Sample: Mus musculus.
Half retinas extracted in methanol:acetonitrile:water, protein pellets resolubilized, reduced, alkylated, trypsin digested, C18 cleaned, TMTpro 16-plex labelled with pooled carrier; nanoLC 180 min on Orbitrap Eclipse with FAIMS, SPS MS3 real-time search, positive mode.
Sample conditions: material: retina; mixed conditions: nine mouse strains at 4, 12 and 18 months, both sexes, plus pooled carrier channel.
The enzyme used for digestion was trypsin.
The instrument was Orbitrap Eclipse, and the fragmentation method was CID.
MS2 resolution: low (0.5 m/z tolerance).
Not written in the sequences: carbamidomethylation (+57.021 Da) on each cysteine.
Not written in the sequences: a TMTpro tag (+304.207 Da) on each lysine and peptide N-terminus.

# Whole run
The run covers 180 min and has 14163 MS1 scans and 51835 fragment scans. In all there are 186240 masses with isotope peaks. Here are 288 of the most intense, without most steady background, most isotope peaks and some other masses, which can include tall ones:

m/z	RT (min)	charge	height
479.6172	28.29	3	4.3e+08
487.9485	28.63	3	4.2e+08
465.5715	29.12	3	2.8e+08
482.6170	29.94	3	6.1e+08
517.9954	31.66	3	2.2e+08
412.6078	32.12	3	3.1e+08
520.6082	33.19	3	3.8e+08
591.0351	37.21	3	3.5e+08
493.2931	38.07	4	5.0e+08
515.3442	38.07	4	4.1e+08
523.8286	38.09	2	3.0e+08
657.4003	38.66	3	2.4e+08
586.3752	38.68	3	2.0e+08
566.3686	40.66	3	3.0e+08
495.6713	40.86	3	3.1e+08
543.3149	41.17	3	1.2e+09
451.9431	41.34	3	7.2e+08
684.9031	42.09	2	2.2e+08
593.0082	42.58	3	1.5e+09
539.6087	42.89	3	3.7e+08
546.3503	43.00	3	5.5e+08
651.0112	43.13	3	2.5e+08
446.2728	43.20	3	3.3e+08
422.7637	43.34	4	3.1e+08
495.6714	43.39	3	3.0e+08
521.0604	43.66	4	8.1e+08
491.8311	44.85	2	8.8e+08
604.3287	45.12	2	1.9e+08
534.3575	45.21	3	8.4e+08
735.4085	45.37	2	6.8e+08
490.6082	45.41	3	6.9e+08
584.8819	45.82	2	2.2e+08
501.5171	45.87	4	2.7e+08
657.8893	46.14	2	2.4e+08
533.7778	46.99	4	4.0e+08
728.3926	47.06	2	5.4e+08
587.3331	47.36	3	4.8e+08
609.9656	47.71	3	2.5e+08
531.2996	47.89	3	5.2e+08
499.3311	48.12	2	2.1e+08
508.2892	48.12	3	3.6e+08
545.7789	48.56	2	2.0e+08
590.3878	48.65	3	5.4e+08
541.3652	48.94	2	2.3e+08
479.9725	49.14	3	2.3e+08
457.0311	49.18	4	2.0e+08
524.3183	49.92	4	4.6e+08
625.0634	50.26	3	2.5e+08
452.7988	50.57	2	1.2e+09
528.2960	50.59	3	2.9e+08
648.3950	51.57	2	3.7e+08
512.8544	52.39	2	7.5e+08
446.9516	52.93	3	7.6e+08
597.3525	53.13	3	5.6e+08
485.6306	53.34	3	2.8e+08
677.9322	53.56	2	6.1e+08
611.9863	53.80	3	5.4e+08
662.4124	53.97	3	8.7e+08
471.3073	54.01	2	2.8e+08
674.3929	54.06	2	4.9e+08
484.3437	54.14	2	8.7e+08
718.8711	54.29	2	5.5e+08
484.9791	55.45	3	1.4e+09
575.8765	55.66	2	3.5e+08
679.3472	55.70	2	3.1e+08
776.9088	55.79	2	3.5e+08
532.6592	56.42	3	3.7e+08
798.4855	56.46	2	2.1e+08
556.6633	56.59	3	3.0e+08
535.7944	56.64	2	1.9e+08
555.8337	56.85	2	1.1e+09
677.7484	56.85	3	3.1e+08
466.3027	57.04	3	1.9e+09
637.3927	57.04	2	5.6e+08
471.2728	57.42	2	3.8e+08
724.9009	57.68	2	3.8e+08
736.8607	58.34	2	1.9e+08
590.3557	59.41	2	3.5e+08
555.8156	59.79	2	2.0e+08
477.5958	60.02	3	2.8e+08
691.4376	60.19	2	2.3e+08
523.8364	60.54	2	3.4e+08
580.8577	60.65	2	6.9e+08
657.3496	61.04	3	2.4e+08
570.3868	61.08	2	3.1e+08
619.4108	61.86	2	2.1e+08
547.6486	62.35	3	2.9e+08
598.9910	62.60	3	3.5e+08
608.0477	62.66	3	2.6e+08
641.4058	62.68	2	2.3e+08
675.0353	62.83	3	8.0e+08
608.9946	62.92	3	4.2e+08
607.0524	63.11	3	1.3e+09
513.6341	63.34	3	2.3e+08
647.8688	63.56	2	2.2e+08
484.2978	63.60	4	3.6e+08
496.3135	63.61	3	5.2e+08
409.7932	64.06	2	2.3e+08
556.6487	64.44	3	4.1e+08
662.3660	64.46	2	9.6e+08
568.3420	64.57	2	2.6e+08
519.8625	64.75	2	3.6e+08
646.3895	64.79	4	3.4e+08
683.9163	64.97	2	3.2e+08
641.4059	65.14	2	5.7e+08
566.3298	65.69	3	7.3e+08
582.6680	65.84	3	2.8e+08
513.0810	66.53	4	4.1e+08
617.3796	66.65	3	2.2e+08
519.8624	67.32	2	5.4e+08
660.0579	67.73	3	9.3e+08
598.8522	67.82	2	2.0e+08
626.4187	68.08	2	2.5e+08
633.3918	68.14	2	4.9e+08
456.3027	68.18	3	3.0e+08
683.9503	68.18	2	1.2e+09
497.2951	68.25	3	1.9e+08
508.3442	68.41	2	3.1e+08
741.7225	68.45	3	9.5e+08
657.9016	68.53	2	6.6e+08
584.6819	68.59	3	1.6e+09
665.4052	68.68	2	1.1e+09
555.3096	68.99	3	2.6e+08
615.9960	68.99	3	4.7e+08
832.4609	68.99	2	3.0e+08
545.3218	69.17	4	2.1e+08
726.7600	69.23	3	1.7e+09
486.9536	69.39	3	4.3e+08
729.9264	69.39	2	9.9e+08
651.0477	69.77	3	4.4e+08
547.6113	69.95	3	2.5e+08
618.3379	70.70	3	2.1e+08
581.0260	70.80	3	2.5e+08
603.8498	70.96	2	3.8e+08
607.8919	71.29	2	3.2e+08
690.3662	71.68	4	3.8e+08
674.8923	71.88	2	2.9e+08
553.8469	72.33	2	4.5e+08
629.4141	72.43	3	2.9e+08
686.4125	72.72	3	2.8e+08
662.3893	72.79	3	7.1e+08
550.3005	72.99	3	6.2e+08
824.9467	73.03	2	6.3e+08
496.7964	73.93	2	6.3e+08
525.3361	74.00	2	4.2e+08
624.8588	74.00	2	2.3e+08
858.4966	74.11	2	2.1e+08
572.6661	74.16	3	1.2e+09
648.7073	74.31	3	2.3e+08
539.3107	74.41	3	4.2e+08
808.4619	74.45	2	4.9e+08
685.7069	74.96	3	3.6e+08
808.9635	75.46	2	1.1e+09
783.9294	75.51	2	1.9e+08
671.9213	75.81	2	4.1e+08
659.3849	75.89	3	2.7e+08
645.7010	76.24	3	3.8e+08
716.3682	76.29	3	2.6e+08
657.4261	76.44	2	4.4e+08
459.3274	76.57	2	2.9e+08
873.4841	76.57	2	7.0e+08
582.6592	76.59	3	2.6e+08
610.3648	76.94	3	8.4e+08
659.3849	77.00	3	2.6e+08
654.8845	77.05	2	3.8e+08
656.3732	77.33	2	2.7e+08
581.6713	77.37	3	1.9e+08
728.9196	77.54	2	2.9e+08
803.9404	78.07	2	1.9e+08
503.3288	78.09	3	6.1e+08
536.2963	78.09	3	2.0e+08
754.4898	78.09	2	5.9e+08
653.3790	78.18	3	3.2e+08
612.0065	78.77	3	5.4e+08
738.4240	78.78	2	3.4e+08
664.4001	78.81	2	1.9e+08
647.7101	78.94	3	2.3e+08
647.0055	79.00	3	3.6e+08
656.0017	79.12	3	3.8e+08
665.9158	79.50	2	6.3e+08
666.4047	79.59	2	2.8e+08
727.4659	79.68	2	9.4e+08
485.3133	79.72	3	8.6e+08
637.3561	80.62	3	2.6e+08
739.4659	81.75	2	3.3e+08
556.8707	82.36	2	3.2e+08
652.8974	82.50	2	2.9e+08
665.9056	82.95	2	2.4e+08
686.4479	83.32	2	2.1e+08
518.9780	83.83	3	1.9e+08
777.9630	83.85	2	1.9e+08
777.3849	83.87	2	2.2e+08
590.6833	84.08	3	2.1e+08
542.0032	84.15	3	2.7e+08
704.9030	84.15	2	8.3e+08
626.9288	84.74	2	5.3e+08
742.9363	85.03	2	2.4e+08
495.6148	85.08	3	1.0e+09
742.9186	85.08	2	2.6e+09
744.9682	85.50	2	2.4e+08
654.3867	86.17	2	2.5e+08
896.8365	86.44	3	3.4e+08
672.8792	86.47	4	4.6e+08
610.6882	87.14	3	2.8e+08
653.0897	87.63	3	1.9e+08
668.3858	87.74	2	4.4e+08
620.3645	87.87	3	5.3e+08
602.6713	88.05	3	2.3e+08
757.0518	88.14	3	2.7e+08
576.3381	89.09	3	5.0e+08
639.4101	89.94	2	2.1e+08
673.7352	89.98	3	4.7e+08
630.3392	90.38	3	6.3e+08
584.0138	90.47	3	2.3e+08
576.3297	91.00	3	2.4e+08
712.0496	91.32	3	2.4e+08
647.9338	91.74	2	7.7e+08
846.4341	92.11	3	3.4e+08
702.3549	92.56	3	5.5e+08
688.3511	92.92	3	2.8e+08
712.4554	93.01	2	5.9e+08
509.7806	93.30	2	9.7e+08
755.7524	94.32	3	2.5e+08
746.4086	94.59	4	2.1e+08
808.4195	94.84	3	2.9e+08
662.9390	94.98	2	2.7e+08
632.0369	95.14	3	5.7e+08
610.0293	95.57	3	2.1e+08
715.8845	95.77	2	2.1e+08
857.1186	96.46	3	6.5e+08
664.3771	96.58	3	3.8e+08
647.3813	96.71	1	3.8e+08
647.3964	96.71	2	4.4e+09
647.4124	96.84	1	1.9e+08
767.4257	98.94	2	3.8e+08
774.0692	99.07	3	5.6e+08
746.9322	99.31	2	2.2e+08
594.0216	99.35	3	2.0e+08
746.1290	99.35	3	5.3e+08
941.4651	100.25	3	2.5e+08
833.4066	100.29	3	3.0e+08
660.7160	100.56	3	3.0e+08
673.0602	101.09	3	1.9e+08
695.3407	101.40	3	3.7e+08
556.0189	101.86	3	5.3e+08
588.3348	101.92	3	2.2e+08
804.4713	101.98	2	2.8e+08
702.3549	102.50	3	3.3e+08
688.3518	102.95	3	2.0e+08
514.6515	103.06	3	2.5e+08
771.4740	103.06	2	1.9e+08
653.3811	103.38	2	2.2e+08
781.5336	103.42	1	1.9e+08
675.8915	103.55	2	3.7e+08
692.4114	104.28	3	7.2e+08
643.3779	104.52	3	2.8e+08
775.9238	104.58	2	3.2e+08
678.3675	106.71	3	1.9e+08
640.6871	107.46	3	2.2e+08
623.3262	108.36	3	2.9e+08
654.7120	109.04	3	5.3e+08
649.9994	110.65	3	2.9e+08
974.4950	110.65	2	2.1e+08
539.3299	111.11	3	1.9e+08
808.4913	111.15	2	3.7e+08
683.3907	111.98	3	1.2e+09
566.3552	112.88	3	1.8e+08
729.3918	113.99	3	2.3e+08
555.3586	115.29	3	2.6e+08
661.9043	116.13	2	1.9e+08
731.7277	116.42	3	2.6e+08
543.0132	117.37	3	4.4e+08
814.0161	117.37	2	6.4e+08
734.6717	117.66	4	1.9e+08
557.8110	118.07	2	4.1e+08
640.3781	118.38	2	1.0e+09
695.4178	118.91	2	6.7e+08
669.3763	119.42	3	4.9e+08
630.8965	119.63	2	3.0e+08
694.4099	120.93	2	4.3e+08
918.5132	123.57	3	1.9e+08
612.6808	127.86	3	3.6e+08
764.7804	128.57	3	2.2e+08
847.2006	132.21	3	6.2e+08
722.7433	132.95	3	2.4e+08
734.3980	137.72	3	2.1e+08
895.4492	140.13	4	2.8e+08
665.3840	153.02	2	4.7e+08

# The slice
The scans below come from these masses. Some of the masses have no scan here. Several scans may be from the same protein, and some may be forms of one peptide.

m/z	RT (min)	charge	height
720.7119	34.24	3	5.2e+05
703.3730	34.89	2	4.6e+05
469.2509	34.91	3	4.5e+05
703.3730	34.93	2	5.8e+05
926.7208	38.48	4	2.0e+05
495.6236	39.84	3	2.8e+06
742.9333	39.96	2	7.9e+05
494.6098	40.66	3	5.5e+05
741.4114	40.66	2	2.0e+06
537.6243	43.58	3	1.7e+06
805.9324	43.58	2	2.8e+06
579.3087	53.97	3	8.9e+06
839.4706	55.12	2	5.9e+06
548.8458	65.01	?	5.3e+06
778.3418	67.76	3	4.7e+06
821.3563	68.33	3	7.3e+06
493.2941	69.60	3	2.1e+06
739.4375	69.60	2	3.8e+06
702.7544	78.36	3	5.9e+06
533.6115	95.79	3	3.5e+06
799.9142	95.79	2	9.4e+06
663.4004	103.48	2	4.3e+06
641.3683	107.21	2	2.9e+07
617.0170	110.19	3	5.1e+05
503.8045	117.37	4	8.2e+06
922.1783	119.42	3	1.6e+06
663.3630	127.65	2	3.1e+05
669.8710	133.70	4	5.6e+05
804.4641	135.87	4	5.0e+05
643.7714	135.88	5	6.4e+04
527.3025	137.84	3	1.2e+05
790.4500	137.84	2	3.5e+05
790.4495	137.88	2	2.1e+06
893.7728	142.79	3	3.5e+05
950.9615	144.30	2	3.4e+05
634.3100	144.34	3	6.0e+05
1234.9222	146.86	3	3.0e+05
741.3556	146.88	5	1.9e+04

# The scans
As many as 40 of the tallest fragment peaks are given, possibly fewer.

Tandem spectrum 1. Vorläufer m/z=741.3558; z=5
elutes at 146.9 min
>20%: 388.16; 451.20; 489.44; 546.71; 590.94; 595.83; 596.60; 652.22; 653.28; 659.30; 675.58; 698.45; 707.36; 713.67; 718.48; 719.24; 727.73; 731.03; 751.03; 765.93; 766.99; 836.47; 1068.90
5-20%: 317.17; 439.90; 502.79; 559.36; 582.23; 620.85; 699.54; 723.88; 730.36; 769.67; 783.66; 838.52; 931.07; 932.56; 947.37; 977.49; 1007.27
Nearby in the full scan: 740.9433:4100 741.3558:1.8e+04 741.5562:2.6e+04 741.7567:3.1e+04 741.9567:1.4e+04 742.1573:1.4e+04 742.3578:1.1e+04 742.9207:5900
Leading candidate: VTEMLVNVLNICSDDELGSEEDGFDGATAAAR
Confidence: 90%
Could also be: nothing close
Peaks accounted for:
m/z 317.17: y3
m/z 388.16: y4
m/z 489.44: y5 or b6^2+
m/z 590.94: y12^2+
m/z 595.83: b8^2+
m/z 727.73: y15^2+
m/z 765.93: b11^2+
m/z 977.49: b6
m/z 1007.27: y20^2+
m/z 1068.90: b16^2+

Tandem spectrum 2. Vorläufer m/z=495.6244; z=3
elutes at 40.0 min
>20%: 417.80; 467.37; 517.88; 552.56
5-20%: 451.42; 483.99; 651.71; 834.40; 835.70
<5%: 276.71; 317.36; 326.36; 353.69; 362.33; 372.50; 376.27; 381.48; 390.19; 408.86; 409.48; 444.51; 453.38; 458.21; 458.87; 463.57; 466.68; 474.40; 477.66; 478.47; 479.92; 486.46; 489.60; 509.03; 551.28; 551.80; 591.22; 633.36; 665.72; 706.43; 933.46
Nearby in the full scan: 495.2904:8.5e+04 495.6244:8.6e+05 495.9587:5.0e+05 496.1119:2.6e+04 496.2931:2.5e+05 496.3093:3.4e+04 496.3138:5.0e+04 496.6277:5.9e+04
Leading candidate: ATNDQVTK
Confidence: 99%
Could also be: nothing close
Peaks accounted for:
m/z 326.36: y3^2+
m/z 376.27: b1
m/z 408.86: b5-H2O^2+
m/z 417.80: b5^2+
m/z 451.42: y1
m/z 467.37: b6^2+
m/z 509.03: b7-H2O^2+
m/z 517.88: b7^2+
m/z 552.56: y2
m/z 651.71: y3
m/z 706.43: b4
m/z 834.40: b5

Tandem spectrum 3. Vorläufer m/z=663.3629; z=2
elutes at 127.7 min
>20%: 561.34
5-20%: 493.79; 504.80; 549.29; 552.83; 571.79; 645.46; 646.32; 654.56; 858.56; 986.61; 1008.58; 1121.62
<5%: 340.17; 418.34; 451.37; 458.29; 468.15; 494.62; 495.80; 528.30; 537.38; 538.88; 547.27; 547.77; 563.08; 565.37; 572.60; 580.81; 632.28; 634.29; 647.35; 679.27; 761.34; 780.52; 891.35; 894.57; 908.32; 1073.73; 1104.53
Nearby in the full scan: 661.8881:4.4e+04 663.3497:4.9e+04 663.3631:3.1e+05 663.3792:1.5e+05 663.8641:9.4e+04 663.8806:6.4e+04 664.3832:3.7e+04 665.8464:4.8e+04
Leading candidate: IFNTNNLW
Confidence: 99%
Could also be: nothing close
Peaks accounted for:
m/z 418.34: b1
m/z 528.30: y4-H2O
m/z 537.38: a2
m/z 547.27: b2-H2O
m/z 565.37: b2
m/z 654.56: p-H2O^2+
m/z 780.52: b4
m/z 894.57: b5
m/z 908.32: y7
m/z 1008.58: b6
m/z 1121.62: b7

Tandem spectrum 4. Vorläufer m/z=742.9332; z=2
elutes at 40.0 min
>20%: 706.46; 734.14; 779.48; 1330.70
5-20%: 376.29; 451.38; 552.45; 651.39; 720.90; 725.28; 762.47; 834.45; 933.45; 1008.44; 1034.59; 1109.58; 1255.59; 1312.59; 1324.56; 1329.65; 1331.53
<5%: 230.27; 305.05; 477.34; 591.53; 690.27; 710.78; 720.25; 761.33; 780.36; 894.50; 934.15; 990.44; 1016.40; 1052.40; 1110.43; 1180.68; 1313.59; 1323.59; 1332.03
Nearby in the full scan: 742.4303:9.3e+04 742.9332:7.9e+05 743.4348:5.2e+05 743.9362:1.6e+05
The same neutral mass as scan 2, in a different charge state and at about the same time. Shared peaks include that scan's b1, b4, b5, y1, y2 and y3.
Leading candidate: ATNDQVTK
Confidence: 99%
Could also be: nothing close
Peaks accounted for:
m/z 376.29: b1
m/z 451.38: y1
m/z 477.34: b2
m/z 552.45: y2
m/z 591.53: b3
m/z 651.39: y3
m/z 706.46: b4
m/z 734.14: p-H2O^2+
m/z 762.47: y4-NH3
m/z 779.48: y4
m/z 780.36: y4 13C
m/z 834.45: b5
m/z 894.50: y5
m/z 933.45: b6
m/z 1008.44: y6
m/z 1016.40: b7-H2O
m/z 1034.59: b7
m/z 1109.58: y7
m/z 1110.43: y7 13C

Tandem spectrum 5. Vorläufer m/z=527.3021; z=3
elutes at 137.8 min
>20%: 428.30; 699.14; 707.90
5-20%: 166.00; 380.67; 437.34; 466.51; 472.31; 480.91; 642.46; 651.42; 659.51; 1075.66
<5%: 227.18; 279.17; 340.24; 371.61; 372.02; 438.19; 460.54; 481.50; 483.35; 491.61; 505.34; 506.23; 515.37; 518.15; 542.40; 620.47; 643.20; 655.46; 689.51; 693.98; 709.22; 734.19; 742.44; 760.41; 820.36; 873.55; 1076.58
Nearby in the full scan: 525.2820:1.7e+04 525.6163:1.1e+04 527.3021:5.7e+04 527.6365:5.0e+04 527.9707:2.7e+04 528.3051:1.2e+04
Leading candidate: IVAATLSDPELF
Confidence: 90%
Could also be: nothing close
Peaks accounted for:
m/z 166.00: y1
m/z 279.17: y2
m/z 380.67: b5^2+
m/z 428.30: b6-H2O^2+
m/z 437.34: b6^2+
m/z 480.91: b7^2+
m/z 505.34: y4
m/z 506.23: y4 13C
m/z 620.47: y5
m/z 642.46: b10-H2O^2+ or b4-NH3
m/z 651.42: b10^2+
m/z 659.51: b4
m/z 699.14: b11-H2O^2+
m/z 707.90: b11^2+
m/z 742.44: b5-H2O
m/z 760.41: b5
m/z 820.36: y7
m/z 873.55: b6
m/z 1075.66: b8
m/z 1076.58: b8 13C

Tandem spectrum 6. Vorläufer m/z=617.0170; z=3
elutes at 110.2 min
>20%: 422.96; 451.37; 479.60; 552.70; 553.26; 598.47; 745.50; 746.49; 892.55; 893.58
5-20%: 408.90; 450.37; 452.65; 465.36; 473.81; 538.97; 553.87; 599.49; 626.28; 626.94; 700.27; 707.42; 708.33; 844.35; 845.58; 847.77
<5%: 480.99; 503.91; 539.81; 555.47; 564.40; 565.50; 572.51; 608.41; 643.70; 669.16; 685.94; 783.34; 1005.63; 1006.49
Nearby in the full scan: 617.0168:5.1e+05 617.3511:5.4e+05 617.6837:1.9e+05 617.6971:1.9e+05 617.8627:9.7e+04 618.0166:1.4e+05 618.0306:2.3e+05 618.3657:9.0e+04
Leading candidate: CLEHLFFFK
Confidence: 99%
Could also be: nothing close
Peaks accounted for:
m/z 422.96: b4^2+
m/z 451.37: y1
m/z 465.36: b1
m/z 479.60: b5^2+
m/z 553.26: b6^2+
m/z 598.47: y2
m/z 599.49: y2 13C
m/z 626.28: b7^2+
m/z 700.27: b8^2+
m/z 707.42: b3
m/z 745.50: y3
m/z 746.49: y3 13C
m/z 844.35: b4
m/z 892.55: y4
m/z 893.58: y4 13C
m/z 1005.63: y5
m/z 1006.49: y5 13C

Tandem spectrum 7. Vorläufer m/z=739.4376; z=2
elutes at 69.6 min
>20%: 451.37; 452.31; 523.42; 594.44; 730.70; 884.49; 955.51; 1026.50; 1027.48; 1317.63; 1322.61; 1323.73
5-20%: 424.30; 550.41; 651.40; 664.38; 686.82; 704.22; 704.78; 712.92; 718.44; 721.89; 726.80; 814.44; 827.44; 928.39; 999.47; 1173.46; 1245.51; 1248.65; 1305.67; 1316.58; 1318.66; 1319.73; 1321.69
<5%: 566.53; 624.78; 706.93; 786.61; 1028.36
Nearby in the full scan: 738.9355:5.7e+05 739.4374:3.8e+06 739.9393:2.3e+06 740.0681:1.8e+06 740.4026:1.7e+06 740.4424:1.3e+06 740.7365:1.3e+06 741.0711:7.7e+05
Leading candidate: FAAGYNVK
Confidence: 99%
Could also be: nothing close
Peaks accounted for:
m/z 424.30: a1
m/z 451.37: y1
m/z 452.31: b1
m/z 523.42: b2
m/z 550.41: y2
m/z 566.53: a3
m/z 594.44: b3
m/z 651.40: b4
m/z 664.38: y3
m/z 730.70: p-H2O^2+
m/z 814.44: b5
m/z 827.44: y4
m/z 884.49: y5
m/z 928.39: b6
m/z 955.51: y6
m/z 999.47: a7
m/z 1026.50: y7

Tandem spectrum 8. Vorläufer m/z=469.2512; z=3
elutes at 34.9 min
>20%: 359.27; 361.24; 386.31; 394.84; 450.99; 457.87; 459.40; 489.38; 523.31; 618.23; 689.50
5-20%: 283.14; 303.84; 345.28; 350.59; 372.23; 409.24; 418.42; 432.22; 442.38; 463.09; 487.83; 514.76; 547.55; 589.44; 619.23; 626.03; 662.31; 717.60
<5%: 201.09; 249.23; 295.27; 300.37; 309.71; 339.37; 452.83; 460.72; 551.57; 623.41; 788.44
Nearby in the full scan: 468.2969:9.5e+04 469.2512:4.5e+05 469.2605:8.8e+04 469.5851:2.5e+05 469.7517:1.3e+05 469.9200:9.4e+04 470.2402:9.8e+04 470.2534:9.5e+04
Leading candidate: IGNQAEGAGER
Confidence: 99%
Could also be: nothing close
Peaks accounted for:
m/z 309.71: y6^2+
m/z 345.28: y7^2+
m/z 359.27: b4^2+
m/z 361.24: y3
m/z 394.84: b5^2+
m/z 409.24: y8^2+
m/z 418.42: b1
m/z 432.22: y4
m/z 459.40: b6^2+
m/z 487.83: b7^2+
m/z 489.38: y5
m/z 523.31: b8^2+
m/z 589.44: b3
m/z 618.23: y6
m/z 619.23: y6 13C
m/z 689.50: y7 or a4
m/z 717.60: b4
m/z 788.44: b5

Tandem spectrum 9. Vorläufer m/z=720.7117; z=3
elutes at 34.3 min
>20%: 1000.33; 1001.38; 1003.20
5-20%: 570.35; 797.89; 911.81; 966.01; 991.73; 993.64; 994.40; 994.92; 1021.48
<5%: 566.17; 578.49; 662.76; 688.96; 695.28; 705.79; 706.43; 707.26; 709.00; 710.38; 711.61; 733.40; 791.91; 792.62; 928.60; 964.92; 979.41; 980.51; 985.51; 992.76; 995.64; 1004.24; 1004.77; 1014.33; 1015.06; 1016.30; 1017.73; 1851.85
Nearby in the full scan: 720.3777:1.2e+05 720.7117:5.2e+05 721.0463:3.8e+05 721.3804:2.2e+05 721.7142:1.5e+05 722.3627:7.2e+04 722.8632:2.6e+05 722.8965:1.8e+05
Leading candidate: GSEEKPTQENNYR
Confidence: 99%
Could also be: nothing close
Peaks accounted for:
m/z 566.17: y4
m/z 570.35: b5^2+
m/z 578.49: b3
m/z 695.28: y5
m/z 707.26: b4
m/z 791.91: y10^2+
m/z 797.89: b9^2+
m/z 911.81: b11^2+
m/z 993.64: b12^2+
m/z 1021.48: y8

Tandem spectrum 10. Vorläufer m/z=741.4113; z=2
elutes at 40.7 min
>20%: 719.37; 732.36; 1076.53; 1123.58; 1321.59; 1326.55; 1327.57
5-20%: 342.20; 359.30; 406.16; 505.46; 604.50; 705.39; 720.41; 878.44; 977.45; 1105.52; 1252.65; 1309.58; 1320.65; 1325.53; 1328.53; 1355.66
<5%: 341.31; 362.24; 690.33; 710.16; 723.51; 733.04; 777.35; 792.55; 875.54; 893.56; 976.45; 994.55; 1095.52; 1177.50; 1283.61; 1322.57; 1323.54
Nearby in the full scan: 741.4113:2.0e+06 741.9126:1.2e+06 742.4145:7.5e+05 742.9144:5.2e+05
Leading candidate: TVVTSTTEPSR
Confidence: 99%
Could also be: nothing close
Peaks accounted for:
m/z 341.31: y3-H2O
m/z 342.20: y3-NH3
m/z 359.30: y3
m/z 406.16: b1
m/z 505.46: b2
m/z 604.50: b3
m/z 690.33: y6
m/z 705.39: b4
m/z 732.36: p-H2O^2+
m/z 777.35: y7
m/z 792.55: b5
m/z 875.54: b6-H2O
m/z 878.44: y8
m/z 893.56: b6
m/z 976.45: b7-H2O
m/z 977.45: y9
m/z 994.55: b7
m/z 1076.53: y10
m/z 1095.52: a8
m/z 1105.52: b8-H2O
m/z 1123.58: b8

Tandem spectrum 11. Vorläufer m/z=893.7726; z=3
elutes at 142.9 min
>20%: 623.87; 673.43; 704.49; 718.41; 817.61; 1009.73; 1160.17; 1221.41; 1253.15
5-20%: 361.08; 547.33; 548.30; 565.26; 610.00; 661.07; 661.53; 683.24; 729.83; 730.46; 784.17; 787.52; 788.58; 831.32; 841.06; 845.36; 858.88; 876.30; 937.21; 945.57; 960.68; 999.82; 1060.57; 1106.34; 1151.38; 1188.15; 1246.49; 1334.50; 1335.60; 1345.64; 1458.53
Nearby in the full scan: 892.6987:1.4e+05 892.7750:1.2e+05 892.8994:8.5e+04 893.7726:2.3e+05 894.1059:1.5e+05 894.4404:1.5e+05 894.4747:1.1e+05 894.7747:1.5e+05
Leading candidate: QDGVLQDWVIDDCIGNWWR
Confidence: 99%
Could also be: nothing close
Peaks accounted for:
m/z 361.08: y2
m/z 547.33: y3
m/z 661.07: y4
m/z 673.43: b9^2+
m/z 704.49: b4
m/z 718.41: y5
m/z 729.83: b10^2+
m/z 787.52: b11^2+
m/z 817.61: b5
m/z 831.32: y6
m/z 845.36: b12^2+
m/z 858.88: y13-H2O^2+
m/z 945.57: b6
m/z 1060.57: b7
m/z 1106.34: y8
m/z 1160.17: b17^2+
m/z 1221.41: y9
m/z 1246.49: b8
m/z 1253.15: b18^2+
m/z 1334.50: y10
m/z 1335.60: y10 13C
m/z 1345.64: b9

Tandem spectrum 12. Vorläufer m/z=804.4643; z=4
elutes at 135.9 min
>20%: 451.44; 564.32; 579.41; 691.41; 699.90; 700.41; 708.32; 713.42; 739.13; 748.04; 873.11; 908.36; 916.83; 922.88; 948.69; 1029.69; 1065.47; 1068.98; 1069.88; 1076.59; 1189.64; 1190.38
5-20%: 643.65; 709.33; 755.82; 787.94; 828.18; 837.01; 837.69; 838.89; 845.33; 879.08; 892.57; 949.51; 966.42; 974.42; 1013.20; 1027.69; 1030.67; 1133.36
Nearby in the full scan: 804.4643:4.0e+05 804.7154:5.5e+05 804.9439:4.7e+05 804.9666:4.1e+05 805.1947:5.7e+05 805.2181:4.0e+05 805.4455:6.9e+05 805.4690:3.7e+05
Leading candidate: LQLEQIQQLQQQLQLQLEEQK
Confidence: 90%
Could also be: nothing close
Peaks accounted for:
m/z 451.44: y1
m/z 579.41: y2
m/z 691.41: y3-NH3
m/z 708.32: y3
m/z 709.33: y3 13C
m/z 828.18: b11^2+
m/z 837.69: y4
m/z 845.33: y11^2+
m/z 916.83: b5
m/z 948.69: b13^2+
m/z 1029.69: b6 or y14^2+
m/z 1133.36: b16^2+
m/z 1189.64: b17^2+

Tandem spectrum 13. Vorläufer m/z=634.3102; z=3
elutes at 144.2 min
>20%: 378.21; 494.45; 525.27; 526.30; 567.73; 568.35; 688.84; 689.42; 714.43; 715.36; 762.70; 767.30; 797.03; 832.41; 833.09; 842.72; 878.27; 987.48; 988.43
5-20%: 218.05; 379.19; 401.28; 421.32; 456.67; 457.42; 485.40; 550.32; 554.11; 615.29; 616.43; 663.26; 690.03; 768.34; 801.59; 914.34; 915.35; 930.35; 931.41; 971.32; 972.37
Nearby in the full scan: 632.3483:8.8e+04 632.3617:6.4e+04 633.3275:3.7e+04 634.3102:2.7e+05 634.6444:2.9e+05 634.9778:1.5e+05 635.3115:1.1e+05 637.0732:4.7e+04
Leading candidate: YFVSEGFELFCAQ
Confidence: 99%
Could also be: nothing close
Peaks accounted for:
m/z 218.05: y2
m/z 378.21: y3
m/z 379.19: y3 13C
m/z 485.40: b6-H2O^2+
m/z 494.45: b6^2+
m/z 525.27: y4
m/z 526.30: y4 13C
m/z 567.73: b7^2+
m/z 615.29: b2
m/z 688.84: b9^2+
m/z 714.43: b3
m/z 715.36: b3 13C
m/z 762.70: b10^2+
m/z 767.30: y6
m/z 768.34: y6 13C
m/z 801.59: b4
m/z 842.72: b11^2+
m/z 878.27: b12^2+
m/z 914.34: y7
m/z 915.35: y7 13C
m/z 930.35: b5
m/z 971.32: y8
m/z 972.37: y8 13C
m/z 987.48: b6
m/z 988.43: b6 13C

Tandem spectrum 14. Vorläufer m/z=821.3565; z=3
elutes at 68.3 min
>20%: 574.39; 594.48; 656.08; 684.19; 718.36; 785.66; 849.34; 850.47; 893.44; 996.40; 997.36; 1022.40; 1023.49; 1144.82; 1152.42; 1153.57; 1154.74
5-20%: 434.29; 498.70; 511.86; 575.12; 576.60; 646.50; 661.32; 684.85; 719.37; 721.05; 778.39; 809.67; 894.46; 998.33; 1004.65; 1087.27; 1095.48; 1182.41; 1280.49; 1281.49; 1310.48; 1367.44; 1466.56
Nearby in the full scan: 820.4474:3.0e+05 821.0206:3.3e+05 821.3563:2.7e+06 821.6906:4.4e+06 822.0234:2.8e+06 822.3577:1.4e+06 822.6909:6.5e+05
Leading candidate: ECPSDECGAGVFMGSHFDR
Confidence: 99%
Could also be: nothing close
Peaks accounted for:
m/z 434.29: b1
m/z 498.70: y8^2+
m/z 511.86: b6^2+
m/z 574.39: y4
m/z 576.60: y10^2+
m/z 594.48: b2
m/z 656.08: b9^2+
m/z 661.32: y5
m/z 684.19: b10^2+
m/z 718.36: y6
m/z 719.37: y6 13C
m/z 721.05: y13^2+
m/z 778.39: b4
m/z 785.66: y14^2+
m/z 849.34: y7
m/z 850.47: y7 13C
m/z 893.44: b5
m/z 894.46: b5 13C
m/z 996.40: y8
m/z 997.36: y8 13C
m/z 1004.65: b16-H2O^2+
m/z 1022.40: b6
m/z 1023.49: b6 13C
m/z 1087.27: b17^2+
m/z 1095.48: y9
m/z 1144.82: b18^2+
m/z 1152.42: y10
m/z 1153.57: y10 13C
m/z 1182.41: b7
m/z 1280.49: y12
m/z 1281.49: y12 13C
m/z 1310.48: b9
m/z 1367.44: b10
m/z 1466.56: b11

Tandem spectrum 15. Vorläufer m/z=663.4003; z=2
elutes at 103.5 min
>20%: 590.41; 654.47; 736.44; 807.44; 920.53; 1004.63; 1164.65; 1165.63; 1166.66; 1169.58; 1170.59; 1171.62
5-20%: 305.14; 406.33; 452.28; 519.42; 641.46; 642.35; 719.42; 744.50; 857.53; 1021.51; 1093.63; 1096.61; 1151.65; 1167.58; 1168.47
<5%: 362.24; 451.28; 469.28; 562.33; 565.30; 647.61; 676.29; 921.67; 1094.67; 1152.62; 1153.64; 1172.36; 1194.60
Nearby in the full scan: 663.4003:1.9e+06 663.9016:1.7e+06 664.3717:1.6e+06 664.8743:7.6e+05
Leading candidate: TLAPGLFFR
Confidence: 99%
Could also be: nothing close
Peaks accounted for:
m/z 305.14: y2-NH3
m/z 406.33: b1
m/z 451.28: y3-H2O
m/z 452.28: y3-NH3
m/z 469.28: y3
m/z 519.42: b2
m/z 562.33: a3
m/z 565.30: y4-NH3
m/z 590.41: b3
m/z 654.47: p-H2O^2+
m/z 719.42: y6-NH3
m/z 736.44: y6
m/z 744.50: b5
m/z 807.44: y7
m/z 857.53: b6
m/z 920.53: y8
m/z 921.67: y8 13C
m/z 1004.63: b7
m/z 1151.65: b8
m/z 1152.62: b8 13C

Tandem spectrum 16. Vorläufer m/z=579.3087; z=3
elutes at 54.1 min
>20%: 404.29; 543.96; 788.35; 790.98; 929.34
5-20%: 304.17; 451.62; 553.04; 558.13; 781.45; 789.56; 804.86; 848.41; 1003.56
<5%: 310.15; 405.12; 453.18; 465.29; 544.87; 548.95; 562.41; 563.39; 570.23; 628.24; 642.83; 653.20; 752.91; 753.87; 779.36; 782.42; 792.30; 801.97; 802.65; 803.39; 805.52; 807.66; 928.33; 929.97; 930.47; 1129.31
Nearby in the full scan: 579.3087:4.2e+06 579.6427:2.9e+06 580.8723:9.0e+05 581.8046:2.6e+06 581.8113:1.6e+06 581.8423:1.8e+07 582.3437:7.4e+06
Leading candidate: CYWDAEKR
Confidence: 95%
Could also be: nothing close
Peaks accounted for:
m/z 304.17: y2^2+
m/z 404.29: y4^2+
m/z 628.24: b2
m/z 781.45: b7^2+
m/z 929.34: b4
m/z 1129.31: b6

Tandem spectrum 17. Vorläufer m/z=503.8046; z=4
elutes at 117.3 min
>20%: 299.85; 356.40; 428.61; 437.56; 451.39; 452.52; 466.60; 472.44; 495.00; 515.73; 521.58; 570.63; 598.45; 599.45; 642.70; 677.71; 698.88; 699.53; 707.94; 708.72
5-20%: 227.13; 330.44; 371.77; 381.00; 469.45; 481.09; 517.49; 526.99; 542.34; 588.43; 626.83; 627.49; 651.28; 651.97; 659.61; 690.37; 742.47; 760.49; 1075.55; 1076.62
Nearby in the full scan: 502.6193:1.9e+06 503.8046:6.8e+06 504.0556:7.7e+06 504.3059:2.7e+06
Relative to scan 5, this peptide measures about 432.30 Da heavier. Recurring here: that scan's b4, b5, b5^2+, b6^2+, b7^2+, b8, b10^2+ and b11^2+. Shifted by that mass: that scan's y1 to 598.45 (y2 here).
Leading candidate: IVAATLSDPELFK
Confidence: 99%
Could also be: nothing close
Peaks accounted for:
m/z 299.85: y2^2+
m/z 330.44: b4^2+
m/z 356.40: y3^2+
m/z 381.00: b5^2+
m/z 428.61: b6-H2O^2+
m/z 437.56: b6^2+
m/z 451.39: y1
m/z 452.52: y1 13C
m/z 469.45: y5^2+
m/z 481.09: b7^2+
m/z 517.49: b2
m/z 526.99: y6^2+
m/z 570.63: y7^2+
m/z 588.43: b3
m/z 598.45: y2
m/z 599.45: y2 13C
m/z 626.83: y8^2+
m/z 642.70: b10-H2O^2+
m/z 651.28: b10^2+
m/z 659.61: b4
m/z 677.71: y9^2+
m/z 698.88: b11-H2O^2+
m/z 707.94: b11^2+
m/z 742.47: b5-H2O
m/z 760.49: b5
m/z 1075.55: b8
m/z 1076.62: b8 13C

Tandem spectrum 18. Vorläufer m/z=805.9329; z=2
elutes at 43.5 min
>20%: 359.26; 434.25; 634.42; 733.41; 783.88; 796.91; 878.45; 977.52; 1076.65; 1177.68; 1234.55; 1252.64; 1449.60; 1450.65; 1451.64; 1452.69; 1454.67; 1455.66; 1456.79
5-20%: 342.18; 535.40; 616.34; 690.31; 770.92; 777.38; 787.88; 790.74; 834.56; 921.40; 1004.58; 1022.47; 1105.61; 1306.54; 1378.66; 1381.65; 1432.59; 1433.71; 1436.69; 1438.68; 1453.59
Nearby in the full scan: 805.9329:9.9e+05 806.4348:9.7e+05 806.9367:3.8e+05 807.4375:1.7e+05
Relative to scan 10, the neutral mass is about 129.04 Da heavier. Recurring here: scan 10's y3, y6, y7, y8, y9 and y10. Moved by the same mass: scan 10's b1 to 535.40 (b2 here), b2 to 634.42 (b3 here), b3 to 733.41 (b4 here), b4 to 834.56 (b5 here), b5 to 921.40 (b6 here).
Leading candidate: ETVVTSTTEPSR
Confidence: 99%
Could also be: nothing close
Peaks accounted for:
m/z 342.18: y3-NH3
m/z 359.26: y3
m/z 434.25: b1
m/z 535.40: b2
m/z 616.34: b3-H2O
m/z 634.42: b3
m/z 690.31: y6
m/z 733.41: b4
m/z 777.38: y7
m/z 796.91: p-H2O^2+
m/z 834.56: b5
m/z 878.45: y8
m/z 921.40: b6
m/z 977.52: y9
m/z 1004.58: b7-H2O
m/z 1022.47: b7
m/z 1076.65: y10
m/z 1105.61: b8-H2O
m/z 1177.68: y11
m/z 1234.55: b9-H2O
m/z 1252.64: b9
m/z 1436.69: b11

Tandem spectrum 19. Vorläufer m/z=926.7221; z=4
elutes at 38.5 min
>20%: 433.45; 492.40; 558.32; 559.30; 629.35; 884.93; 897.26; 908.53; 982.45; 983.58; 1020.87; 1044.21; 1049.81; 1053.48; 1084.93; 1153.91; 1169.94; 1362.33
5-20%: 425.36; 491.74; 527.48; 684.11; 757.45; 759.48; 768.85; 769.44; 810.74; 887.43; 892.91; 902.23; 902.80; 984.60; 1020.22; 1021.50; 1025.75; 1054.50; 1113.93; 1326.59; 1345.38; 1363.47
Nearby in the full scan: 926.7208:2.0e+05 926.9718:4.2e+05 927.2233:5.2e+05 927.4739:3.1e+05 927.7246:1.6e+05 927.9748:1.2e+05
Leading candidate: QPQTQQQQQQQQQQQGLGQQAPQQAPSQAR
Confidence: 90%
Could also be: nothing close
Peaks accounted for:
m/z 433.45: b1
m/z 491.74: y9^2+
m/z 527.48: y10^2+
m/z 558.32: y5
m/z 559.30: y5 13C
m/z 629.35: y6
m/z 684.11: y13^2+
m/z 757.45: y7
m/z 759.48: b4
m/z 768.85: y15^2+
m/z 887.43: b5
m/z 897.26: y17^2+
m/z 982.45: y9
m/z 983.58: y9 13C
m/z 1053.48: y10
m/z 1054.50: y10 13C
m/z 1084.93: b15^2+
m/z 1169.94: b17^2+
m/z 1326.59: b20^2+
m/z 1345.38: y24^2+

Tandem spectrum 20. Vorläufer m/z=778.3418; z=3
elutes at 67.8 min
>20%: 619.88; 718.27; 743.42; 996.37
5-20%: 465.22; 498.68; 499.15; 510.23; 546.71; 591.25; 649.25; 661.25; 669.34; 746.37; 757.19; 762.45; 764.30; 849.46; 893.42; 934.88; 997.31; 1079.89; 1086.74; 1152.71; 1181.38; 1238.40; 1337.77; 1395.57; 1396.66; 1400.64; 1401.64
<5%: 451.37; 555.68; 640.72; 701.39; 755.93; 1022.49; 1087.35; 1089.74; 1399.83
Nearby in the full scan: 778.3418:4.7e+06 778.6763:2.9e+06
Relative to scan 14, the neutral mass is about 129.04 Da lighter. The peaks in common include scan 14's y5, y6, y7, y8, y8^2+ and y10. Moved by the same mass: scan 14's b2 to 465.22 (b1 here), b4 to 649.25 (b3 here), b5 to 764.30 (b4 here), b6 to 893.42 (b5 here), b9 to 1181.38 (b8 here).
Leading candidate: CPSDECGAGVFMGSHFDR
Confidence: 99%
Could also be: nothing close
Peaks accounted for:
m/z 465.22: b1
m/z 498.68: y8^2+
m/z 591.25: y16^3+ or b8^2+
m/z 619.88: b9^2+
m/z 640.72: y12^2+
m/z 649.25: b3
m/z 661.25: y5
m/z 669.34: b10^2+
m/z 701.39: y6-NH3
m/z 718.27: y6
m/z 746.37: b4-H2O
m/z 764.30: b4
m/z 849.46: y7
m/z 893.42: b5
m/z 934.88: y17^2+
m/z 996.37: y8
m/z 997.31: y8 13C
m/z 1022.49: b16^2+
m/z 1079.89: b17^2+
m/z 1152.71: y10
m/z 1181.38: b8
m/z 1238.40: b9
m/z 1337.77: b10

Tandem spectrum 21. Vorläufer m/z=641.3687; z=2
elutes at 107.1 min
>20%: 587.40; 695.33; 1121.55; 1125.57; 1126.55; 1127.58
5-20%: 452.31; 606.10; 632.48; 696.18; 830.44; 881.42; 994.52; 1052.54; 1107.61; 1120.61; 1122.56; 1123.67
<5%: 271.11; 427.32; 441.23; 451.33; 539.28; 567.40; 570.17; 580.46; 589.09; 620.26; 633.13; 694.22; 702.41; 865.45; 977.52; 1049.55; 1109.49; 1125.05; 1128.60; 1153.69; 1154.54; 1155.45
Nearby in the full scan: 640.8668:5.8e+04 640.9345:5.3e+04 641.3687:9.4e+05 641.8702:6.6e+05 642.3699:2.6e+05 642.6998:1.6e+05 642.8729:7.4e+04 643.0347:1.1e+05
Leading candidate: FQDWLLR
Confidence: 99%
Could also be: nothing close
Peaks accounted for:
m/z 271.11: y2-NH3
m/z 452.31: b1
m/z 580.46: b2
m/z 587.40: y4
m/z 632.48: p-H2O^2+
m/z 695.33: b3
m/z 696.18: b3 13C
m/z 830.44: y6
m/z 881.42: b4
m/z 977.52: b5-NH3
m/z 994.52: b5
m/z 1107.61: b6

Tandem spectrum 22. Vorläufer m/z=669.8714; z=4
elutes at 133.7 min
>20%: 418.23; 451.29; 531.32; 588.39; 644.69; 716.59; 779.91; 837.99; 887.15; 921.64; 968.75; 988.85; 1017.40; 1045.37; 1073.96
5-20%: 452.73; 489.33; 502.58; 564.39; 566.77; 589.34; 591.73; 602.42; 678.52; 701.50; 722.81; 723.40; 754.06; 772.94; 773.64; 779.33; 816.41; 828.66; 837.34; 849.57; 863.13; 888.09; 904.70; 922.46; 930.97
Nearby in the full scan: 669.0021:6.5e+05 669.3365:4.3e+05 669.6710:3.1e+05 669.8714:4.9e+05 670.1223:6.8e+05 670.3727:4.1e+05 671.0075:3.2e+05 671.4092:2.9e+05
Leading candidate: LILPYVELDLHSYDLGIENR
Confidence: 99%
Could also be: nothing close
Peaks accounted for:
m/z 418.23: y3
m/z 531.32: y4
m/z 588.39: y5
m/z 589.34: y5 13C
m/z 602.42: y10^2+
m/z 644.69: b3
m/z 678.52: y17^3+
m/z 701.50: y6
m/z 716.59: y12^2+
m/z 754.06: y19^3+
m/z 772.94: y13^2+
m/z 816.41: y7
m/z 828.66: y14-H2O^2+
m/z 837.34: y14^2+
m/z 849.57: b12^2+
m/z 887.15: y15^2+
m/z 904.70: b5
m/z 930.97: b13^2+
m/z 968.75: y16^2+
m/z 988.85: b14^2+
m/z 1017.40: y17^2+
m/z 1045.37: b15^2+
m/z 1073.96: b16^2+ or y18^2+

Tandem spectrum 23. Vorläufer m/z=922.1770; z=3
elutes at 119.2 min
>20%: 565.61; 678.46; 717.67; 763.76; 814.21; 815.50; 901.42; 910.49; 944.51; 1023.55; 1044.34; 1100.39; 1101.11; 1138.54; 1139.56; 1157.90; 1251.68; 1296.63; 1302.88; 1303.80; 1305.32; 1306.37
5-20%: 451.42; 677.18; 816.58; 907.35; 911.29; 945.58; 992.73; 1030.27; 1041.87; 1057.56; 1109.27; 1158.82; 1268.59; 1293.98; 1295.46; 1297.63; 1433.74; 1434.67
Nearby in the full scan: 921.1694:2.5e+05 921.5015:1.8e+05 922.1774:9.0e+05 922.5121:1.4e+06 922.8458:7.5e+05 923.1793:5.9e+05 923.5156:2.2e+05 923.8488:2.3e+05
Leading candidate: NENTFLDLTVQQIEHLNK
Confidence: 99%
Could also be: nothing close
Peaks accounted for:
m/z 451.42: y1
m/z 677.18: b9^2+
m/z 678.46: y3
m/z 717.67: b10-H2O^2+
m/z 814.21: y11^2+
m/z 815.50: y4
m/z 816.58: y4 13C
m/z 910.49: b5
m/z 944.51: y5
m/z 945.58: y5 13C
m/z 992.73: y14-H2O^2+
m/z 1023.55: b6
m/z 1044.34: b15^2+
m/z 1057.56: y6
m/z 1109.27: y16^2+
m/z 1138.54: b7
m/z 1139.56: b7 13C
m/z 1157.90: b17^2+
m/z 1251.68: b8
m/z 1433.74: b10-H2O

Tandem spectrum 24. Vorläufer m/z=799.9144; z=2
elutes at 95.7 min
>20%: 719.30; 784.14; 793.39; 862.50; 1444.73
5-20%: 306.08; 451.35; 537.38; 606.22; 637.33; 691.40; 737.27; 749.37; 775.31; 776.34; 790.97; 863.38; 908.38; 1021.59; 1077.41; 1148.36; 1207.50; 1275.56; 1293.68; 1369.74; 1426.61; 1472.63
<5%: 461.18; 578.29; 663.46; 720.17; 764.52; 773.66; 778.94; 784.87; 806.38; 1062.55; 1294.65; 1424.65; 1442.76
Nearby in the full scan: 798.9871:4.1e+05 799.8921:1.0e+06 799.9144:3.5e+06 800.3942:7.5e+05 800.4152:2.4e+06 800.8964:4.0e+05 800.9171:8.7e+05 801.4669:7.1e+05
Leading candidate: SWIDTGLSEMR
Confidence: 99%
Could also be: nothing close
Peaks accounted for:
m/z 306.08: y2
m/z 578.29: b2
m/z 663.46: a3
m/z 691.40: b3
m/z 775.31: y7-H2O
m/z 790.97: p-H2O^2+
m/z 793.39: y7
m/z 806.38: b4
m/z 908.38: y8
m/z 1021.59: y9
m/z 1207.50: y10
m/z 1275.56: b9-H2O
m/z 1293.68: b9
m/z 1294.65: b9 13C
m/z 1424.65: b10

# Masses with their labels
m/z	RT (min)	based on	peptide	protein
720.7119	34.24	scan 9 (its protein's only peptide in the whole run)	GSEEKPTQENNYR	Slc20a2 (rests on one peptide)
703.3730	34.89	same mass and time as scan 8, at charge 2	IGNQAEGAGER	Pcbp4
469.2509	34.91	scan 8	IGNQAEGAGER	Pcbp4
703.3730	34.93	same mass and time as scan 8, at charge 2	IGNQAEGAGER	Pcbp4
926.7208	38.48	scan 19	QPQTQQQQQQQQQQQGLGQQAPQQAPSQAR	Bsn
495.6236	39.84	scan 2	ATNDQVTK	Idh1
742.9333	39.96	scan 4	ATNDQVTK	Idh1
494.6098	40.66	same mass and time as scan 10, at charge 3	TVVTSTTEPSR	Prkcsh
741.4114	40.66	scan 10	TVVTSTTEPSR	Prkcsh
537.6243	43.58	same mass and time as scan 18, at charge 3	ETVVTSTTEPSR	Prkcsh
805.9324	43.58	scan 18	ETVVTSTTEPSR	Prkcsh
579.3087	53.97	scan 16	CYWDAEKR	Got1
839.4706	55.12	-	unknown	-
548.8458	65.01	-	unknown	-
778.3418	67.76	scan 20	CPSDECGAGVFMGSHFDR	Rps27a
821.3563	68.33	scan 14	ECPSDECGAGVFMGSHFDR	Rps27a
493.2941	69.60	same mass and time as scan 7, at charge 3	FAAGYNVK	Gpx4
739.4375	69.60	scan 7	FAAGYNVK	Gpx4
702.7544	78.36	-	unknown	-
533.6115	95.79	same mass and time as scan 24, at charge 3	SWIDTGLSEMR	Cryab
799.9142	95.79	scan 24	SWIDTGLSEMR	Cryab
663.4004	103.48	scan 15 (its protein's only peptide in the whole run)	TLAPGLFFR	Dhrs7b (rests on one peptide)
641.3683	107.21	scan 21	FQDWLLR	Smim40
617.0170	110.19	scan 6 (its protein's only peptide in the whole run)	CLEHLFFFK	Rxrb (or a close relative) (rests on one peptide)
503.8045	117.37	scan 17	IVAATLSDPELFK	Got1
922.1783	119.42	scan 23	NENTFLDLTVQQIEHLNK	Ugp2
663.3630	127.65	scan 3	IFNTNNLW	Ugp2
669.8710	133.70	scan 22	LILPYVELDLHSYDLGIENR	Idh1
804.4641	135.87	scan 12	LQLEQIQQLQQQLQLQLEEQK	Bsn
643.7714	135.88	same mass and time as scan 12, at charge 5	LQLEQIQQLQQQLQLQLEEQK	Bsn
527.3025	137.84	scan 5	IVAATLSDPELF	Got1
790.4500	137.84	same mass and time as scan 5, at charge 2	IVAATLSDPELF	Got1
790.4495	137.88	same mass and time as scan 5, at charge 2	IVAATLSDPELF	Got1
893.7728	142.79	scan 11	QDGVLQDWVIDDCIGNWWR	Nudt21
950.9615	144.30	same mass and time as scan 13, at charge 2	YFVSEGFELFCAQ	Got1
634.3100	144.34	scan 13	YFVSEGFELFCAQ	Got1
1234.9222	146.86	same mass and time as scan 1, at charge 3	VTEMLVNVLNICSDDELGSEEDGFDGATAAAR	Ppp3ca
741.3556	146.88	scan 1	VTEMLVNVLNICSDDELGSEEDGFDGATAAAR	Ppp3ca

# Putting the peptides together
- Scans 2, 4 and 22: 2 peptides of Isocitrate dehydrogenase [NADP] cytoplasmic (Idh1, O88844). These scans cover residues 30-49 and 51-58 of its 414 residues.
- Scans 3 and 23: 2 peptides of UTP--glucose-1-phosphate uridylyltransferase (Ugp2, Q91ZJ5). These scans cover residues 134-151 and 326-333 of its 508 residues.
- Scans 5, 13, 16 and 17: 4 peptides of Aspartate aminotransferase, cytoplasmic (Got1, P05201). These scans cover residues 160-167, 243-255 and 306-318 of its 413 residues.
- Scans 10 and 18: 2 peptides of Glucosidase 2 subunit beta (Prkcsh, O08795). These scans cover residues 481-492 of its 521 residues.
- Scans 12 and 19: 2 peptides of Protein bassoon (Bsn, O88737). These scans cover residues 2458-2478 and 3784-3813 of its 3942 residues.
- Scans 14 and 20: 2 peptides of Ubiquitin-ribosomal protein eS31 fusion protein (Rps27a, P62983). These scans cover residues 120-138 of its 156 residues.